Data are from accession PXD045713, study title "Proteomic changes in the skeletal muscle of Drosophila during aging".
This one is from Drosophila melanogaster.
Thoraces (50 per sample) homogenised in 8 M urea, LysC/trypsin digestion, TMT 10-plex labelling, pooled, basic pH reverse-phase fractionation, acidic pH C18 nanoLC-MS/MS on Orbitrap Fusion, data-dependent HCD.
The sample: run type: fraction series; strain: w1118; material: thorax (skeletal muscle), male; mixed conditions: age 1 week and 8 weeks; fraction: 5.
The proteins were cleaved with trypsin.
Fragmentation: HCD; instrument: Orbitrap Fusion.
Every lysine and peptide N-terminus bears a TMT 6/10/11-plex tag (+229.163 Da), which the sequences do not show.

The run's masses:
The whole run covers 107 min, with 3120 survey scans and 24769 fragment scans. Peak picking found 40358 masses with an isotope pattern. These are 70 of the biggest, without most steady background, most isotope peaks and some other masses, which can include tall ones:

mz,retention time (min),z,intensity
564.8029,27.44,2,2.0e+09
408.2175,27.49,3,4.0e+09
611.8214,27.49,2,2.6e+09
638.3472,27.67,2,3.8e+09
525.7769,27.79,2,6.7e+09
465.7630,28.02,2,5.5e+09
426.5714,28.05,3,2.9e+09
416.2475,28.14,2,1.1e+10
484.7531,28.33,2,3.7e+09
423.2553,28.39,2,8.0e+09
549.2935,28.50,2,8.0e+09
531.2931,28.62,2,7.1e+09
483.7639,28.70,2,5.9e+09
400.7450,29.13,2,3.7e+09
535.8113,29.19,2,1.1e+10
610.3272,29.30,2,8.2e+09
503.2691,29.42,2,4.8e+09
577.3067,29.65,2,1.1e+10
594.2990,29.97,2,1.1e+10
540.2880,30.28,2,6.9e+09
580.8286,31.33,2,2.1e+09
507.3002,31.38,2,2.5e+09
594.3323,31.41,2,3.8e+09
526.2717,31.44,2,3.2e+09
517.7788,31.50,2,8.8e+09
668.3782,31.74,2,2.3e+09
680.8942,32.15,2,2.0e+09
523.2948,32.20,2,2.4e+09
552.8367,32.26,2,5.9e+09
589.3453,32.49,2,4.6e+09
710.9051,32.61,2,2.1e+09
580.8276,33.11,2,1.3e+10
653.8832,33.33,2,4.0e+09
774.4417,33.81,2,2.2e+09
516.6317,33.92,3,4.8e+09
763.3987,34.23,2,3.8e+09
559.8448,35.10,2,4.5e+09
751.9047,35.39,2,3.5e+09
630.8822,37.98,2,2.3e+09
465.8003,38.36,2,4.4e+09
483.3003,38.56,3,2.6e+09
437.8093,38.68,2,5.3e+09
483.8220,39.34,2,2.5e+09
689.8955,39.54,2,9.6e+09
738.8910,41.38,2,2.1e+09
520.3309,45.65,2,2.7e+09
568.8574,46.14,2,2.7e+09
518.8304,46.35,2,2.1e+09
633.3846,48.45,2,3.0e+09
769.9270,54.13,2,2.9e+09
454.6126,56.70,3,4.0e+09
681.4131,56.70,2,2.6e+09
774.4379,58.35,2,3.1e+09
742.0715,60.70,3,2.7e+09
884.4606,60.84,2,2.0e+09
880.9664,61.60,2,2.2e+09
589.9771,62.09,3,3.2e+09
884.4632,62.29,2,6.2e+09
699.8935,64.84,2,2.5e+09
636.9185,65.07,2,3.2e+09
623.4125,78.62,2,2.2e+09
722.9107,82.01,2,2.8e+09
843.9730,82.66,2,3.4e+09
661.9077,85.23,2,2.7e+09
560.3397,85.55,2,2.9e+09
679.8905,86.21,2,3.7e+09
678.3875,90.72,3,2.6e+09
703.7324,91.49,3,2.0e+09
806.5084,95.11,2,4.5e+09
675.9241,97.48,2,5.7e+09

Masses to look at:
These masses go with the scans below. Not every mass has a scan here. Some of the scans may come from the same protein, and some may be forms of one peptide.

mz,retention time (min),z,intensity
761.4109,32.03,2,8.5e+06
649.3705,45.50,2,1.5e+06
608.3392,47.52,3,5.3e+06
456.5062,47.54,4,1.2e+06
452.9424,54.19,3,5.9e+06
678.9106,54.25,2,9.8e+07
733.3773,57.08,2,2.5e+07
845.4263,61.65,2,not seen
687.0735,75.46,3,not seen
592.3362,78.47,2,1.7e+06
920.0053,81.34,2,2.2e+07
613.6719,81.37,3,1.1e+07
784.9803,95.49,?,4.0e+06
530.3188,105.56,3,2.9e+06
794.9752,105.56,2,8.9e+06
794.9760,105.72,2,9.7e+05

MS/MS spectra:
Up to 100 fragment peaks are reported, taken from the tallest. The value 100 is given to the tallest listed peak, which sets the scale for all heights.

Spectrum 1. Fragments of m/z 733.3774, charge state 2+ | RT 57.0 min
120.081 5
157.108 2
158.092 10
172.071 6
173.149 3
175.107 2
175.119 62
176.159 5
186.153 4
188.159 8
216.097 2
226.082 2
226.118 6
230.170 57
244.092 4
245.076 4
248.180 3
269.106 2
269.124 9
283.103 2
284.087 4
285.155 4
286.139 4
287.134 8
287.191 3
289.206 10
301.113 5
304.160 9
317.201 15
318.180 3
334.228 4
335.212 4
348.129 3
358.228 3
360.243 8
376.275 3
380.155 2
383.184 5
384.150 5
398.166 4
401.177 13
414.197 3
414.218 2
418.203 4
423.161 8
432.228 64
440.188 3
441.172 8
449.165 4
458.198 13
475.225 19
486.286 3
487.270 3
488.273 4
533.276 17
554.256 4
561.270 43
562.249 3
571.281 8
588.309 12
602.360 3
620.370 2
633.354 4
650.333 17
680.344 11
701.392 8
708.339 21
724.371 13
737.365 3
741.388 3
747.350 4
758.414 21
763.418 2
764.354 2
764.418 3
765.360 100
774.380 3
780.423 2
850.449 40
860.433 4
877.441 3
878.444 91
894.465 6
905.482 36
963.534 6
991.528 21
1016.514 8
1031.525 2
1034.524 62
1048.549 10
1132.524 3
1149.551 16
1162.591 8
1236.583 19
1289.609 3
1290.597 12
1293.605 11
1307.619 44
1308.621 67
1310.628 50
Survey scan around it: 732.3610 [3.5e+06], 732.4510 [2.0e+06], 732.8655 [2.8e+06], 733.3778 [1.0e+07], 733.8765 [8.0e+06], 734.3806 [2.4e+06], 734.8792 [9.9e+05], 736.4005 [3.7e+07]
Putative peptide: SDEFGLIGNER
Certainty: 0.99
Source protein: RH02475p (Dmel\CG9394, Q9W2L6)
Peaks accounted for:
- b5, 765.36
- b6, 878.44
- b2, 432.23
- y1, 175.12
- y9, 1034.52
- tag ion, 230.17
- b3, 561.27
- a6, 850.45
- y8, 905.48
- b7, 991.53
- y7, 758.41
- b4, 708.34
- y4, 475.23
- a3, 533.28
- y10, 1149.55
- b1, 317.20
- precursor-H2O++, 724.37
- y4-NH3, 458.20
- y3-NH3, 401.18
- y5, 588.31
- a4, 680.34
- b8, 1048.55
- y1-NH3, 158.09
- a1, 289.21
- y2, 304.16
- y2-NH3, 287.13
- y5-NH3, 571.28
- b9, 1162.59
- y9-H2O, 1016.51
- y6, 701.39
- GN internal, 172.07
- a7, 963.53
- GNE internal, 301.11
- immonium F, 120.08
- NE internal, 244.09
- y3, 418.20
- b6-H2O, 860.43
- DEFG internal, 449.17
- b5-H2O, 747.35
- DE internal, 245.08
- IGN internal, 285.16
- a5, 737.37
- FGL internal, 318.18
- y10-NH3, 1132.52
- y7-NH3, 741.39
- IGNE internal, 414.20
- NE-CO internal, 216.10
- GNE-H2O internal, 283.10
- NE-H2O internal, 226.08
- b2-H2O, 414.22
- y1-H2O, 157.11

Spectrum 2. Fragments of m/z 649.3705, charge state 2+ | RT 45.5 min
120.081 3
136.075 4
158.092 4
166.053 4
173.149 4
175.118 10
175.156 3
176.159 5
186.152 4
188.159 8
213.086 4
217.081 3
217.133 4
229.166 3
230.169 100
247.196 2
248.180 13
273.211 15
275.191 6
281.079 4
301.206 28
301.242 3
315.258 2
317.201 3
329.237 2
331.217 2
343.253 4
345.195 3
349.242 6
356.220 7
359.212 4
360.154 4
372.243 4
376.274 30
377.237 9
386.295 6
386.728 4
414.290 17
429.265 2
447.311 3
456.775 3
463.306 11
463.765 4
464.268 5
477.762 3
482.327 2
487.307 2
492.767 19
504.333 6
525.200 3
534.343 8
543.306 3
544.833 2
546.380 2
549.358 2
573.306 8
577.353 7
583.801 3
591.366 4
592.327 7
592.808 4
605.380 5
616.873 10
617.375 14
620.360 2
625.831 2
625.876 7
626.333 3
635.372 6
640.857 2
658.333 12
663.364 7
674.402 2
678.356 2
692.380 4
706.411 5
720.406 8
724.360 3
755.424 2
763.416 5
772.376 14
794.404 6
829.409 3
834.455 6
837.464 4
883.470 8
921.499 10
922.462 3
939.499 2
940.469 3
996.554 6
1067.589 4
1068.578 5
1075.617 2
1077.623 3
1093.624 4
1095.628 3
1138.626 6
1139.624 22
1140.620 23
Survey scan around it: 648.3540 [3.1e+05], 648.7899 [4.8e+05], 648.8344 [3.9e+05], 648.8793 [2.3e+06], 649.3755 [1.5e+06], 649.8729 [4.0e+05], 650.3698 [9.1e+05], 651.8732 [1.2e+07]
Putative peptide: FSQAMQK
Certainty: 0.99
Source protein: Tyrosine-protein kinase Abl (Abl, P00522)
Peaks accounted for:
- tag ion, 230.17
- y1, 376.27
- y6, 921.50
- b1, 377.24
- b3, 592.33
- b4, 663.36
- b5, 794.40
- y3, 635.37
- y2, 504.33
- a1, 349.24
- b2, 464.27
- y4, 706.41
- immonium F, 120.08
- b6, 922.46
- y4-NH3++, 345.20
- precursor-NH3++, 640.86
- y2-NH3, 487.31

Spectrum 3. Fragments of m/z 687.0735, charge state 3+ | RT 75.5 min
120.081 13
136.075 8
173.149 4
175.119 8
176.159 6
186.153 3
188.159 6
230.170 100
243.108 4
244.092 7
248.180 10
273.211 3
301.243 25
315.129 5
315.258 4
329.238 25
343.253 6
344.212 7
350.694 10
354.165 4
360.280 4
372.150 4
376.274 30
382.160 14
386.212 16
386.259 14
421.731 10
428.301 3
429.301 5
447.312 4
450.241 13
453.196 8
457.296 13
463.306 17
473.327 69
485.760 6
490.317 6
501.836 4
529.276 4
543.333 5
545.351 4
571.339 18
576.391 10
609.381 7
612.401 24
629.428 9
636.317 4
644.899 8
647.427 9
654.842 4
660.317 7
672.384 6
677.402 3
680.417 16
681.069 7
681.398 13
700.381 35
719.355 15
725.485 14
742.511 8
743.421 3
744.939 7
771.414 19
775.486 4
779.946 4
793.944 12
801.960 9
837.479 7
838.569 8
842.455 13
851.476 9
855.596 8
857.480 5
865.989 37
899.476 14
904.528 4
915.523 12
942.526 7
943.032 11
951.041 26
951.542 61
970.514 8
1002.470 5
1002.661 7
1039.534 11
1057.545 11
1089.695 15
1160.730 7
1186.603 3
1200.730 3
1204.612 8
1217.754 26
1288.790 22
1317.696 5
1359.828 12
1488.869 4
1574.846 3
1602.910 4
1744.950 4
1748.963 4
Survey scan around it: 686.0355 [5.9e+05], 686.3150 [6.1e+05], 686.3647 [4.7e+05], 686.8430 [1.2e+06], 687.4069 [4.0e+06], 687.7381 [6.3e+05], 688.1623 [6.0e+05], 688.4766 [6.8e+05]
Putative peptide: VGANEAAGASFLIRPK
Certainty: 0.99
Source protein: TEP1-F (Tep4, M9PDR0)
Peaks accounted for:
- tag ion, 230.17
- y2, 473.33
- y15++, 865.99
- b5, 700.38
- y1, 376.27
- y9, 1217.75
- b1, 329.24
- a1, 301.24
- y3-NH3, 612.40
- y10, 1288.79
- b6, 771.41
- b4, 571.34
- y11++, 680.42
- y7, 1089.70
- y4-NH3, 725.49
- b8, 899.48
- b2, 386.26
- immonium F, 120.08
- b3, 457.30
- b7, 842.46
- precursor-NH3+++, 681.40
- y11, 1359.83
- b14++, 793.94
- b10, 1057.55
- b10-H2O, 1039.53
- y13++, 801.96
- y3, 629.43
- b9, 970.51
- y5, 855.60
- y10++, 644.90
- b11, 1204.61
- y4, 742.51
- y5-NH3, 838.57
- y8, 1160.73
- y6, 1002.66
- y14++, 837.48
- y9++, 609.38
- precursor-H2O+++, 681.07
- NE internal, 244.09
- y12++, 744.94
- a5, 672.38
- a3, 429.30
- b12, 1317.70
- ANE internal, 315.13
- y15-NH3++, 857.48
- y12, 1488.87
- y13, 1602.91
- y7++, 545.35
- y6++, 501.84
- GANE internal, 372.15
- GAN internal, 243.11
- b11-H2O, 1186.60
- y9-NH3, 1200.73
- y5++, 428.30
- a6, 743.42

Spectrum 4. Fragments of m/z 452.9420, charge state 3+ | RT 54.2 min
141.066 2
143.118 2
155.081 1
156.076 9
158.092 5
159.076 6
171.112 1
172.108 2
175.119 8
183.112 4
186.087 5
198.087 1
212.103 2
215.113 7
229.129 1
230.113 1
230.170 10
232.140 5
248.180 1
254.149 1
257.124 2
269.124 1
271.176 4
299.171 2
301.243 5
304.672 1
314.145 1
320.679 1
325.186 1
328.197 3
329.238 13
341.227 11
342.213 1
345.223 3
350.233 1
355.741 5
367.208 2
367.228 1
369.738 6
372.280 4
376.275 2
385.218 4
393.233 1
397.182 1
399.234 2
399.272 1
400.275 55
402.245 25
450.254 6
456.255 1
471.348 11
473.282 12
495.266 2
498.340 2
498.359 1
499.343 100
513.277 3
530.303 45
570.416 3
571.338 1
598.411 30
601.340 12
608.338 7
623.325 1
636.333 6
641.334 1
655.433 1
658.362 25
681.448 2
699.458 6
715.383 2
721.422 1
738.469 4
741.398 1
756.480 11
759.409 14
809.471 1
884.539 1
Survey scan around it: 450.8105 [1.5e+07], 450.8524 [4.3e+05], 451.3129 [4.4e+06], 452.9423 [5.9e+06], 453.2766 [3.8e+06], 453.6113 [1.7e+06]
Putative peptide: VAVVTGAGAGLGR
Certainty: 0.99
Source protein: Peroxisomal multifunctional enzyme type 2 (Mfe2, Q9VXJ0)
Peaks accounted for:
- b3, 499.34
- b2, 400.28
- y6, 530.30
- b4, 598.41
- y8, 658.36
- y4, 402.25
- y9, 759.41
- b1, 329.24
- y7, 601.34
- y5, 473.28
- a3, 471.35
- b6, 756.48
- tag ion, 230.17
- y1, 175.12
- y2-NH3, 215.11
- TG internal, 159.08
- b5, 699.46
- y2, 232.14
- GAG internal, 186.09
- a1, 301.24
- y1-NH3, 158.09
- a2, 372.28
- b6-H2O, 738.47
- y4-NH3, 385.22
- a4, 570.42
- y3, 345.22
- y3-NH3, 328.20
- y6-NH3, 513.28
- TG-H2O internal, 141.07
- AV-CO internal, 143.12
- b5-H2O, 681.45
- TGA-H2O internal, 212.10
- GAGL internal, 299.17
- GAGA internal, 257.12
- AV internal, 171.11
- TGA internal, 230.11
- y9-H2O, 741.40
- y5-NH3, 456.26
- y8-NH3, 641.33
- b8, 884.54

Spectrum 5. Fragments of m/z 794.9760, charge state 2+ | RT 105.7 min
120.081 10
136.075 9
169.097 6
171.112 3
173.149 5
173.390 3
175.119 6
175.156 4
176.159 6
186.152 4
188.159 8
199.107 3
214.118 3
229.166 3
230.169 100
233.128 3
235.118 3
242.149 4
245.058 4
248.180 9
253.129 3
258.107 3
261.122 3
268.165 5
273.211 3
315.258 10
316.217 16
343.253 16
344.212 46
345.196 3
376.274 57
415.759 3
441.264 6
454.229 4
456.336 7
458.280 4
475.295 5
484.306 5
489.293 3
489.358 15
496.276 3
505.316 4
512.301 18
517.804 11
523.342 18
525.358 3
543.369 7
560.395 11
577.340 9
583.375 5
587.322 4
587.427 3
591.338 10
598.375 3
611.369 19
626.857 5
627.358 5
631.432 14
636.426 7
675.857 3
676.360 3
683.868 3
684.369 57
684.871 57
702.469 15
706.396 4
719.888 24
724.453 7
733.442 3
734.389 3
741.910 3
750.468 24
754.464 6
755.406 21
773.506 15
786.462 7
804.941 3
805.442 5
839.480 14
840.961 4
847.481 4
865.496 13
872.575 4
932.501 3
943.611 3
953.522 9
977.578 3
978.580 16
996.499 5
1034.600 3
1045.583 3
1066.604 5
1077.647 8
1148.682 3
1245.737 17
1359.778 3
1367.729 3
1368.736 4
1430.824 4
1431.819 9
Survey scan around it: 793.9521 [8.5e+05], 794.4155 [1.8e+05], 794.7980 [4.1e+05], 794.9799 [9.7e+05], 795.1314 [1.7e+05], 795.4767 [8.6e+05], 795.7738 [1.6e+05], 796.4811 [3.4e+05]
Putative peptide: NPAVLDNLFK
Certainty: 0.99
Source protein: RNA polymerase II-associated protein 3 (spag, Q86PC1)
Peaks accounted for:
- tag ion, 230.17
- y1, 376.27
- b1, 344.21
- y4, 750.47
- b4, 611.37
- b3, 512.30
- y2, 523.34
- y9, 1245.74
- a1, 316.22
- y6, 978.58
- b6, 839.48
- y5, 865.50
- immonium F, 120.08
- b7, 953.52
- y7, 1077.65
- y3, 636.43
- precursor-NH3++, 786.46
- b5, 724.45
- b2, 441.26
- a3, 484.31
- b8, 1066.60
- a4, 583.38
- PAV internal, 268.17
- y5-H2O, 847.48
- y4-NH3, 733.44
- PAVLD internal, 496.28
- y8, 1148.68

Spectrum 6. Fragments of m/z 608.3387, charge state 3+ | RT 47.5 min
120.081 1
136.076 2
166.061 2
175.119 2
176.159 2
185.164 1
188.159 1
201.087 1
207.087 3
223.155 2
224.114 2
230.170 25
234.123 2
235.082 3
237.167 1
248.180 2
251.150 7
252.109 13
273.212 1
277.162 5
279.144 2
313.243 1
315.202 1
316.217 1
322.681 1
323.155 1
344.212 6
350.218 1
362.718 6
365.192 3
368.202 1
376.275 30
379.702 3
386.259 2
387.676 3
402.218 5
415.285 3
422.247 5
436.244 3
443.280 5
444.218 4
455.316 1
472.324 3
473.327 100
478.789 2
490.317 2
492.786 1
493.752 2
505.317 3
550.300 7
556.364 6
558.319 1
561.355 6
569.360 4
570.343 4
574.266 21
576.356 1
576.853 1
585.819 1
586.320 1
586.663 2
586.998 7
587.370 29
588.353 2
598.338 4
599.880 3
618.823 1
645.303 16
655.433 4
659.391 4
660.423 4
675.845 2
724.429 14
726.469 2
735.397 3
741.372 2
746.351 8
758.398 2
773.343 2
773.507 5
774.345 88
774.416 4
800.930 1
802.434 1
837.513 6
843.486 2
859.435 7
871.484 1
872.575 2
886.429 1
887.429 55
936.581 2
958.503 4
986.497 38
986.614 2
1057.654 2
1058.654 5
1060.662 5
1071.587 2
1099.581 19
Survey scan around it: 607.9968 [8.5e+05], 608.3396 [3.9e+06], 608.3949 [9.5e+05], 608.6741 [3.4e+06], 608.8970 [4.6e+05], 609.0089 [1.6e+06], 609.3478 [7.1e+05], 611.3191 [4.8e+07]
Putative peptide: GDGDAEIVLHNPK
Certainty: 0.99
Source protein: Juvenile hormone binding protein 7 (Jhbp7, Q9VBV4)
Peaks accounted for:
- y2, 473.33
- b6, 774.35
- b7, 887.43
- b8, 986.50
- y1, 376.28
- y3, 587.37
- tag ion, 230.17
- b4, 574.27
- b9, 1099.58
- b5, 645.30
- y4, 724.43
- HN internal, 252.11
- a6, 746.35
- LH internal, 251.15
- a7, 859.44
- y5, 837.51
- y4++, 362.72
- b2, 402.22
- y3-NH3, 570.34
- y3-H2O, 569.36
- a8, 958.50
- LHN internal, 365.19
- b11++, 675.85
- LH-CO internal, 223.16
- y6, 936.58
- a9, 1071.59
- HN-CO internal, 224.11
- VLH internal, 350.22
- b10++, 618.82
- AE internal, 201.09
- y2++, 237.17
- y2-H2O, 455.32

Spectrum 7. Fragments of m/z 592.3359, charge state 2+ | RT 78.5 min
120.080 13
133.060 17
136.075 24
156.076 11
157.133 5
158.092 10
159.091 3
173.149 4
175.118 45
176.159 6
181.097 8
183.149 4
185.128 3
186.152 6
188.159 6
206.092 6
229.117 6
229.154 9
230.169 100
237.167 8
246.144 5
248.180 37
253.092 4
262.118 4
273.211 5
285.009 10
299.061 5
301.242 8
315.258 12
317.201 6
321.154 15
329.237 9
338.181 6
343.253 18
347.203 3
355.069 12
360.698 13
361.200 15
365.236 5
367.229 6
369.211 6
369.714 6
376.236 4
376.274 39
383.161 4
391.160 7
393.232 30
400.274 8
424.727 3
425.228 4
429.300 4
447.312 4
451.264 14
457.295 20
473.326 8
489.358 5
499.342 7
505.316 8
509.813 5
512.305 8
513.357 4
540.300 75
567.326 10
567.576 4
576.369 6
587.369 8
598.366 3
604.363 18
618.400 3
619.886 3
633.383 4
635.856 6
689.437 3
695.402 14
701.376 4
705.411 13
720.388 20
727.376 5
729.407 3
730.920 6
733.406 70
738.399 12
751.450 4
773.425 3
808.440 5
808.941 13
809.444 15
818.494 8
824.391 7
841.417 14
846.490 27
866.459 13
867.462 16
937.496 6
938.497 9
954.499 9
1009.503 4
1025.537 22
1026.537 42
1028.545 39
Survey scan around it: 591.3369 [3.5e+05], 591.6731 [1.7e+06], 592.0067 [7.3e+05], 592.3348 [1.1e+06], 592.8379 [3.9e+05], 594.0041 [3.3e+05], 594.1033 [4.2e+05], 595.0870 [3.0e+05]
Putative peptide: LNFEIYR
Certainty: 0.99
Source protein: AT11715p (muskelin, Q8MR83)
Peaks accounted for:
- tag ion, 230.17
- b4, 733.41
- y1, 175.12
- b5, 846.49
- immonium Y, 136.08
- b2, 457.30
- b1, 343.25
- b3, 604.36
- y2-NH3, 321.15
- y6, 841.42
- y3, 451.26
- a4, 705.41
- immonium F, 120.08
- a1, 315.26
- y1-NH3, 158.09
- a5, 818.49
- NFE internal, 391.16
- y6-NH3, 824.39
- a3, 576.37
- y2, 338.18
- y5, 727.38
- a2, 429.30

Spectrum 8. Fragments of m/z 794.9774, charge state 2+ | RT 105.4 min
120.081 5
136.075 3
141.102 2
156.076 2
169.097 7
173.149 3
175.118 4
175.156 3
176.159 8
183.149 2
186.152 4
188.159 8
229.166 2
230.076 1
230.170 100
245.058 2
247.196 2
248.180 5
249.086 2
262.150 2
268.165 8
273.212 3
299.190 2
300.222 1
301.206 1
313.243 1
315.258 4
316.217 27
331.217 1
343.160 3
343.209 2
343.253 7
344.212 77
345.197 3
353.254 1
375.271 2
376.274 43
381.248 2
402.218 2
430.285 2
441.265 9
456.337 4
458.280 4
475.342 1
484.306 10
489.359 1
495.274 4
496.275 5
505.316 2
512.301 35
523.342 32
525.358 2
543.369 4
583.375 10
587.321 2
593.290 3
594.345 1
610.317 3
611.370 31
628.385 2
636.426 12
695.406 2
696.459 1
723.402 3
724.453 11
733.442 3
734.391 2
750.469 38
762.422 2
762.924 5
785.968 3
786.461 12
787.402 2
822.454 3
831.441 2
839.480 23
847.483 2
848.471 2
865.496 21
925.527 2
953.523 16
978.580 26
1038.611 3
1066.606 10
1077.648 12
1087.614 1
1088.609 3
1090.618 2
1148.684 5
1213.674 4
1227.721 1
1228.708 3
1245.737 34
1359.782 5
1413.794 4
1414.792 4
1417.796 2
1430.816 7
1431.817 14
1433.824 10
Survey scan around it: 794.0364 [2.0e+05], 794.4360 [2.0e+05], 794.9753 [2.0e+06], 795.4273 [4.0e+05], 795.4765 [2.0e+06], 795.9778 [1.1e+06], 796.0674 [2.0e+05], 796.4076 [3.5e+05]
The same precursor as scan 5 and at about the same time. The peaks in common include that scan's y2, y3, y4, y5, y6, y7, y8 and y9.
Putative peptide: NPAVLDNLFK
Certainty: 0.99
Source protein: RNA polymerase II-associated protein 3 (spag, Q86PC1)
Peaks accounted for:
- tag ion, 230.17
- b1, 344.21
- y1, 376.27
- y4, 750.47
- b3, 512.30
- y9, 1245.74
- y2, 523.34
- b4, 611.37
- a1, 316.22
- y6, 978.58
- b6, 839.48
- y5, 865.50
- b7, 953.52
- y3, 636.43
- precursor-NH3++, 786.46
- y7, 1077.65
- b5, 724.45
- a4, 583.38
- b8, 1066.61
- a3, 484.31
- b2, 441.27
- PAV internal, 268.17
- PA internal, 169.10
- PAVLD internal, 496.28
- y8, 1148.68
- immonium F, 120.08
- b9, 1213.67
- b3-NH3, 495.27
- y4-NH3, 733.44
- LDN internal, 343.16
- a8, 1038.61
- PAVLDN internal, 610.32
- y9-NH3, 1228.71
- precursor-H2O++, 785.97
- b6-NH3, 822.45
- PAVL internal, 381.25
- y5-NH3, 848.47
- PA-CO internal, 141.10
- a7, 925.53
- y5-H2O, 847.48
- DN internal, 230.08
- y9-H2O, 1227.72
- b4-NH3, 594.35
- a5, 696.46

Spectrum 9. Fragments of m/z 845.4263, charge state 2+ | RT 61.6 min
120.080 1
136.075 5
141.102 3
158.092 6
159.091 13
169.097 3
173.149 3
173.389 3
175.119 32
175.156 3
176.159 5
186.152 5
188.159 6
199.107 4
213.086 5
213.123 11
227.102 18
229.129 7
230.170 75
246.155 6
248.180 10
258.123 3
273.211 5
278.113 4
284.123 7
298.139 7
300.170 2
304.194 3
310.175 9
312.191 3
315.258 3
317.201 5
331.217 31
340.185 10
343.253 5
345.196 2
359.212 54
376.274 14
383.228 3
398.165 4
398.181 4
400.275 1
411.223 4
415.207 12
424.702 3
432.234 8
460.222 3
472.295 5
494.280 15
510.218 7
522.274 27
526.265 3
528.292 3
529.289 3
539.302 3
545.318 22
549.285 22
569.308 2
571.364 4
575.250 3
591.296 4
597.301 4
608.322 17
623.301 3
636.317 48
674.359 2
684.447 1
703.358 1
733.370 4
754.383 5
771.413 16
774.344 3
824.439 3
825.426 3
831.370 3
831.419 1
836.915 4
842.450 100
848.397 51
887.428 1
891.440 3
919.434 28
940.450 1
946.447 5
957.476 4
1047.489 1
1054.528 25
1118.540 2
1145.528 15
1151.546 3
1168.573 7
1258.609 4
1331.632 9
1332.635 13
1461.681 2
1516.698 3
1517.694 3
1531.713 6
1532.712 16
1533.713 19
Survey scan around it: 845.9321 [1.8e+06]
Putative peptide: EYNPDAPEIWAR
Certainty: 0.99
Source protein: Zinc finger protein swm (swm, Q9VIV2)
Peaks accounted for:
- y7, 842.45
- tag ion, 230.17
- b1, 359.21
- b5, 848.40
- b3, 636.32
- y1, 175.12
- a1, 331.22
- b6, 919.43
- b2, 522.27
- y9, 1054.53
- y4, 545.32
- PE internal, 227.10
- a3, 608.32
- y6, 771.41
- b8, 1145.53
- a2, 494.28
- y11 isotope, 1332.64
- immonium W, 159.09
- y3-NH3, 415.21
- PEI internal, 340.19
- y11, 1331.63
- y3, 432.23
- PDA internal, 284.12
- y2-NH3, 229.13
- y10, 1168.57
- APE internal, 298.14
- PDAPE internal, 510.22
- y1-NH3, 158.09
- y2, 246.16
- PD internal, 213.09
- y6-NH3, 754.38
- immonium Y, 136.08
- PEIWA internal, 597.30
- PE-CO internal, 199.11
- precursor-NH3++, 836.92
- b4, 733.37
- APEI internal, 411.22
- y8, 957.48
- b9, 1258.61
- NPDA internal, 398.17
- YN internal, 278.11
- y7-H2O, 824.44
- a6, 891.44
- y10-NH3, 1151.55
- AP-CO internal, 141.10
- AP internal, 169.10
- b5-NH3, 831.37
- PDAPEI internal, 623.30
- WA internal, 258.12
- y7-NH3, 825.43
- PEIW internal, 526.27
- y4-NH3, 528.29
- y5, 674.36
- IW internal, 300.17
- y8-NH3, 940.45

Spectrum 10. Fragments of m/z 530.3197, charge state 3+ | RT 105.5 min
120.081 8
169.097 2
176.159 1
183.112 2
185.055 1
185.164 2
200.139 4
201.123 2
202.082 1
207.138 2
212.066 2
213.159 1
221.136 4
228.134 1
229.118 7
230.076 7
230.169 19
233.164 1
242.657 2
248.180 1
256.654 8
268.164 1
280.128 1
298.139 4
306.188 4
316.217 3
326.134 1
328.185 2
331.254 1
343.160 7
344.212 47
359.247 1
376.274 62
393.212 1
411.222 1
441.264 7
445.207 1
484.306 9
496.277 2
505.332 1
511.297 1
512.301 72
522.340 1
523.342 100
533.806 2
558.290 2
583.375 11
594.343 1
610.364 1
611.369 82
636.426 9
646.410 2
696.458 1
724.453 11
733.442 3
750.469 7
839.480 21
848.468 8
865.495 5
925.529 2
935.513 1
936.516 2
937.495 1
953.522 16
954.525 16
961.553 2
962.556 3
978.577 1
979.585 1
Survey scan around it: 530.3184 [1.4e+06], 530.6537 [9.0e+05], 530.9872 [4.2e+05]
The same neutral mass as scan 5, in a different charge state and at about the same time. Recurring here: that scan's b6, b7, y1, y2, y3, y4, y5 and y6.
Putative peptide: NPAVLDNLFK
Certainty: 0.99
Source protein: RNA polymerase II-associated protein 3 (spag, Q86PC1)
Peaks accounted for:
- y2, 523.34
- b4, 611.37
- b3, 512.30
- y1, 376.27
- b1, 344.21
- b6, 839.48
- tag ion, 230.17
- b7 isotope, 954.53
- b7, 953.52
- a4, 583.38
- b5, 724.45
- y3, 636.43
- a3, 484.31
- y5-NH3, 848.47
- immonium F, 120.08
- LD internal, 229.12
- LDN internal, 343.16
- y4, 750.47
- b2, 441.26
- DN internal, 230.08
- y5, 865.50
- NL-CO internal, 200.14
- y4-NH3, 733.44
- a1, 316.22
- a7, 925.53
- y6-NH3, 961.55
- VLD internal, 328.19
- VL-CO internal, 185.16
- LD-CO internal, 201.12
- PAVLD internal, 496.28
- PA internal, 169.10
- PAV internal, 268.16
- b7-H2O, 935.51
- y6 isotope, 979.59
- y1-NH3, 359.25
- a5, 696.46
- DN-CO internal, 202.08
- VL internal, 213.16
- NL internal, 228.13
- y6, 978.58
- y2-H2O, 505.33
- b4-NH3, 594.34

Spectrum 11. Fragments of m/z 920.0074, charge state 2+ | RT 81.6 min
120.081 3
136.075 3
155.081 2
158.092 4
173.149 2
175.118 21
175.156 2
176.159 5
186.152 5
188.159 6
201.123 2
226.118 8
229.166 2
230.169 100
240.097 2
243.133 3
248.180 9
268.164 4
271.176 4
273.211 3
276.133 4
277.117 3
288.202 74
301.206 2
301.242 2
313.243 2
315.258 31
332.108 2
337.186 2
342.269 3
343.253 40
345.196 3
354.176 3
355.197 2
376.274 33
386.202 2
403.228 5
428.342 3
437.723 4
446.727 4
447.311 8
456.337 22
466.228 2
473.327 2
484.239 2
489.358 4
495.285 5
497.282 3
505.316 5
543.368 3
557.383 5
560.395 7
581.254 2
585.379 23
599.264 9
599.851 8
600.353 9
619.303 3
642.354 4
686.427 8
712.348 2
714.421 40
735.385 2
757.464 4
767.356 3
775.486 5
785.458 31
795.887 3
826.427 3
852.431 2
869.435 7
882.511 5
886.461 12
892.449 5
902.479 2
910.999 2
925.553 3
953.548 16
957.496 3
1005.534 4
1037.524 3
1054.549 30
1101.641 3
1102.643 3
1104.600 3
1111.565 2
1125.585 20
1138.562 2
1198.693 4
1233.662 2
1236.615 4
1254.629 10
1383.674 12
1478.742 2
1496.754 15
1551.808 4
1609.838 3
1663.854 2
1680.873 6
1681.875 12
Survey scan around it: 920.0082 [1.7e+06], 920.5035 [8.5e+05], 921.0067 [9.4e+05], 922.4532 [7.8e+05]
Putative peptide: IIEEAPAPGLSEDLR
Certainty: 0.99
Source protein: GM14617p (Mccc1, Q9V9T5)
Peaks accounted for:
- tag ion, 230.17
- y2, 288.20
- b4, 714.42
- b1, 343.25
- b5, 785.46
- a1, 315.26
- y10, 1054.55
- b3, 585.38
- b2, 456.34
- y1, 175.12
- y11, 1125.59
- b7, 953.55
- y14, 1496.75
- y13, 1383.67
- y8, 886.46
- y12, 1254.63
- PGLSED internal, 599.26
- a4, 686.43
- APG internal, 226.12
- y8-NH3, 869.44
- b6, 882.51
- y3, 403.23
- a3, 557.38
- y1-NH3, 158.09
- y2-NH3, 271.18
- b13, 1551.81
- PGL internal, 268.16
- a5, 757.46
- y12-H2O, 1236.62
- a2, 428.34
- IE internal, 243.13
- y9, 957.50
- a7, 925.55
- y5, 619.30
- y10-NH3, 1037.52
- APAP internal, 337.19
- PG internal, 155.08
- PGLSE internal, 484.24
- SED internal, 332.11
- LS internal, 201.12
- precursor-H2O++, 911.00
- PGLS internal, 355.20
- y14-H2O, 1478.74
- y3-NH3, 386.20

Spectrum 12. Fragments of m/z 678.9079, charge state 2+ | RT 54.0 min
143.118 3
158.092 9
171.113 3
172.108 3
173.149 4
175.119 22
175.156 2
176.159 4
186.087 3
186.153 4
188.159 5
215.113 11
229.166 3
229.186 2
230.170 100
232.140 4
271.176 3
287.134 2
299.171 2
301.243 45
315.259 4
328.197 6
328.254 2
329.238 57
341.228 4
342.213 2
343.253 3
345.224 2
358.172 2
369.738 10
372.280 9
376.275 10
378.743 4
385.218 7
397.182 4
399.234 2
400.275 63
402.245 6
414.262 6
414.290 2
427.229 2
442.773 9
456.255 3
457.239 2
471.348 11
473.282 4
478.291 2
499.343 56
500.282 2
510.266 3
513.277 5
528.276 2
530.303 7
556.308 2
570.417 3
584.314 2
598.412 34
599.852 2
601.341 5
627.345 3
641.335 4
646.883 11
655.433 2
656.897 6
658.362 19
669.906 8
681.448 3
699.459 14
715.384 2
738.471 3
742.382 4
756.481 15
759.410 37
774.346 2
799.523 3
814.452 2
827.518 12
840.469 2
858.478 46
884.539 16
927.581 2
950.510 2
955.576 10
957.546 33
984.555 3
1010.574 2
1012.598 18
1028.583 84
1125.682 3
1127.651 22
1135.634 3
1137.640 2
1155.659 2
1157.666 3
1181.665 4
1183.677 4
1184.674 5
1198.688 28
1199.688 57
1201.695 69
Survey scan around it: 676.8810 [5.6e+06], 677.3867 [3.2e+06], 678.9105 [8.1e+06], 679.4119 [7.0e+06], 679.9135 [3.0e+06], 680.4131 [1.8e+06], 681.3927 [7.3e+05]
Same neutral mass as scan 4, in a different charge state and at about the same time. Shared peaks include scan 4's y2, y3, y4, y5, y6, y7, y8 and y9.
Putative peptide: VAVVTGAGAGLGR
Certainty: 0.99
Source protein: Peroxisomal multifunctional enzyme type 2 (Mfe2, Q9VXJ0)
Peaks accounted for:
- tag ion, 230.17
- y12, 1028.58
- b2, 400.28
- b1, 329.24
- b3, 499.34
- y10, 858.48
- a1, 301.24
- y9, 759.41
- b4, 598.41
- y11, 957.55
- y1, 175.12
- y8, 658.36
- b10, 1012.60
- b8, 884.54
- b6, 756.48
- b5, 699.46
- b7, 827.52
- y2-NH3, 215.11
- a3, 471.35
- b9, 955.58
- y1-NH3, 158.09
- a2, 372.28
- precursor-H2O++, 669.91
- y6, 530.30
- y4-NH3, 385.22
- y4, 402.25
- y3-NH3, 328.20
- y7, 601.34
- y6-NH3, 513.28
- y2, 232.14
- y8-NH3, 641.34
- y5, 473.28
- y9-NH3, 742.38
- AV internal, 171.11
- a4, 570.42
- b11, 1125.68
- b6-H2O, 738.47
- y5-NH3, 456.26
- AV-CO internal, 143.12
- GAG internal, 186.09
- a7, 799.52
- b5-H2O, 681.45
- y3, 345.22
- y12-H2O, 1010.57
- GAGL internal, 299.17
- y7-NH3, 584.31
- y10-H2O, 840.47
- TGAG internal, 287.13
- a9, 927.58

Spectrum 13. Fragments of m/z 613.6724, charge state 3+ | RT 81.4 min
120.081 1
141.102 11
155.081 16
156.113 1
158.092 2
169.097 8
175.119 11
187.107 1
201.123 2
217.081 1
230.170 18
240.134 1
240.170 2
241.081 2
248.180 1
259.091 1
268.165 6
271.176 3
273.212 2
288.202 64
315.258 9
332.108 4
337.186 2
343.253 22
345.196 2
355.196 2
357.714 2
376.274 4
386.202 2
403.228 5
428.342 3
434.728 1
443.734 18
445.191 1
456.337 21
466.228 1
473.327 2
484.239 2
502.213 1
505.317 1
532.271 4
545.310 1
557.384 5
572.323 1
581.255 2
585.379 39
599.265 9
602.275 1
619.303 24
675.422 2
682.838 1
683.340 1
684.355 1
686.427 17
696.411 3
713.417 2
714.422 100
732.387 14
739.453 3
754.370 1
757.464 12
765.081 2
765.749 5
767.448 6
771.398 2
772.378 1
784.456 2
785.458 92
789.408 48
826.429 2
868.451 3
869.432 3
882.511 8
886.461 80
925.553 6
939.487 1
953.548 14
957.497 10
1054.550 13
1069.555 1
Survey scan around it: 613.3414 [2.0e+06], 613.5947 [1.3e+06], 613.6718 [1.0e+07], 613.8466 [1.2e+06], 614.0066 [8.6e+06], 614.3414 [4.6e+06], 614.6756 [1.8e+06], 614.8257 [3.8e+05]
The same neutral mass as scan 11, in a different charge state and at about the same time. Shared peaks include that scan's b7, y1, y2, y3, y5, y8, y9 and y10.
Putative peptide: IIEEAPAPGLSEDLR
Certainty: 0.99
Source protein: GM14617p (Mccc1, Q9V9T5)
Peaks accounted for:
- b4, 714.42
- b5, 785.46
- y8, 886.46
- y2, 288.20
- y7, 789.41
- b3, 585.38
- y5, 619.30
- b1, 343.25
- b2, 456.34
- y8++, 443.73
- tag ion, 230.17
- a4, 686.43
- PG internal, 155.08
- b7, 953.55
- y6, 732.39
- y10, 1054.55
- a5, 757.46
- y1, 175.12
- AP-CO internal, 141.10
- y9, 957.50
- PGLSED internal, 599.27
- a1, 315.26
- b6, 882.51
- AP internal, 169.10
- b5-H2O, 767.45
- PGL internal, 268.17
- a7, 925.55
- y3, 403.23
- a3, 557.38
- y4, 532.27
- SED internal, 332.11
- y8-NH3, 869.43
- y2-NH3, 271.18
- y8-H2O, 868.45
- a2, 428.34
- b4-H2O, 696.41
- PGLSE internal, 484.24
- PGLS internal, 355.20
- y3-NH3, 386.20
- APAP internal, 337.19
- y1-NH3, 158.09
- EE-H2O internal, 241.08
- y7-H2O, 771.40
- LS internal, 201.12
- LSED internal, 445.19
- y13-H2O++, 683.34
- y7-NH3, 772.38
- y9-H2O, 939.49
- EE internal, 259.09
- SE internal, 217.08
- y8-H2O++, 434.73
- y5-NH3, 602.28
- APA internal, 240.13

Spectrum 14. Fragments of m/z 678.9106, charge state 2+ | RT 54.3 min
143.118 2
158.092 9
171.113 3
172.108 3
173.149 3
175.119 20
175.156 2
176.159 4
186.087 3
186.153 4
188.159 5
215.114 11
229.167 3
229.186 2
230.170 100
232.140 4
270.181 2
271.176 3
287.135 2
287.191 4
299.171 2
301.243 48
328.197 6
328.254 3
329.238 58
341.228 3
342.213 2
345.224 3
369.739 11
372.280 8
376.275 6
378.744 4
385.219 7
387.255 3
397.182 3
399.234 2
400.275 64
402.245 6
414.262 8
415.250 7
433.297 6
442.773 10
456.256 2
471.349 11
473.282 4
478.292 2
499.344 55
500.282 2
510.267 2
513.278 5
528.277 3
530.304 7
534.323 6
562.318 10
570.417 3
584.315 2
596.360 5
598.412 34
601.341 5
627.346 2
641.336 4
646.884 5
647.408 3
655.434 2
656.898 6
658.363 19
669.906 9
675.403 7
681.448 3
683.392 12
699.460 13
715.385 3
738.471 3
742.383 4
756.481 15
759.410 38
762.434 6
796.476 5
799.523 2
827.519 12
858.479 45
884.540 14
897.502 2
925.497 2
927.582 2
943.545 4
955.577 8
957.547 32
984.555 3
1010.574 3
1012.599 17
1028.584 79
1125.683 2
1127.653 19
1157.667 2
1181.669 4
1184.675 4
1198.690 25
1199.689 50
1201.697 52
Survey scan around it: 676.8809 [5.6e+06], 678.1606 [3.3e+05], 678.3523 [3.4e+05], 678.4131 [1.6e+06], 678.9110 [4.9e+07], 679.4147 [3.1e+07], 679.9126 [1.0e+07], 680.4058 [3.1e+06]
The same neutral mass as scan 4, at another charge and at about the same time. The peaks in common include that scan's y2, y3, y4, y5, y6, y7, y8 and y9.
Putative peptide: VAVVTGAGAGLGR
Certainty: 0.99
Source protein: Peroxisomal multifunctional enzyme type 2 (Mfe2, Q9VXJ0)
Peaks accounted for:
- tag ion, 230.17
- y12, 1028.58
- b2, 400.28
- b1, 329.24
- b3, 499.34
- a1, 301.24
- y10, 858.48
- y9, 759.41
- b4, 598.41
- y11, 957.55
- y1, 175.12
- y8, 658.36
- b10, 1012.60
- b6, 756.48
- b8, 884.54
- b5, 699.46
- b7, 827.52
- y2-NH3, 215.11
- a3, 471.35
- precursor-H2O++, 669.91
- y1-NH3, 158.09
- b9, 955.58
- a2, 372.28
- y6, 530.30
- y4-NH3, 385.22
- y3-NH3, 328.20
- y4, 402.25
- y7, 601.34
- y6-NH3, 513.28
- y2, 232.14
- y8-NH3, 641.34
- y5, 473.28
- y9-NH3, 742.38
- a4, 570.42
- AV internal, 171.11
- b6-H2O, 738.47
- GAG internal, 186.09
- y12-H2O, 1010.57
- b5-H2O, 681.45
- y3, 345.22
- y5-NH3, 456.26
- GAGL internal, 299.17
- AV-CO internal, 143.12
- b11, 1125.68
- a7, 799.52
- TGAG internal, 287.14
- y7-NH3, 584.32
- AVV internal, 270.18
- a9, 927.58
Apparently also in the isolation window: GQFISYGK, charge 2, m/z 679.39; its peaks: y1 376.28, b2 415.25, y2 433.30, b3 562.32, y3 596.36, b4 675.40, y4 683.39, b5 762.43, y5 796.48, b6 925.50, y6 943.55

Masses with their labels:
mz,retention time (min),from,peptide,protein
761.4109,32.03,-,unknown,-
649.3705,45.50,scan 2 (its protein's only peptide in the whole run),FSQAMQK,Abl (rests on one peptide)
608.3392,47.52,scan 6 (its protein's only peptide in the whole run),GDGDAEIVLHNPK,Jhbp7 (rests on one peptide)
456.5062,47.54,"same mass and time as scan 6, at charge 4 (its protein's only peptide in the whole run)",GDGDAEIVLHNPK,Jhbp7 (rests on one peptide)
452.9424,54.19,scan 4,VAVVTGAGAGLGR,Mfe2
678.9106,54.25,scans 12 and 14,VAVVTGAGAGLGR,Mfe2
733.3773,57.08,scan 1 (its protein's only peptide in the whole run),SDEFGLIGNER,RH02475p (Q9W2L6) (rests on one peptide)
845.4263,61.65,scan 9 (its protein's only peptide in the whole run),EYNPDAPEIWAR,swm (rests on one peptide)
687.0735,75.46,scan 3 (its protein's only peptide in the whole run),VGANEAAGASFLIRPK,Tep4 (rests on one peptide)
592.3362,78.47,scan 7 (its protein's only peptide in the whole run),LNFEIYR,muskelin (rests on one peptide)
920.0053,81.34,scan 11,IIEEAPAPGLSEDLR,Mccc1
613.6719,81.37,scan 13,IIEEAPAPGLSEDLR,Mccc1
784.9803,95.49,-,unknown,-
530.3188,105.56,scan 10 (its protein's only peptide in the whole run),NPAVLDNLFK,spag (rests on one peptide)
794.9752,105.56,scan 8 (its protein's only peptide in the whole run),NPAVLDNLFK,spag (rests on one peptide)
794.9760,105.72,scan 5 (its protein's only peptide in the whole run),NPAVLDNLFK,spag (rests on one peptide)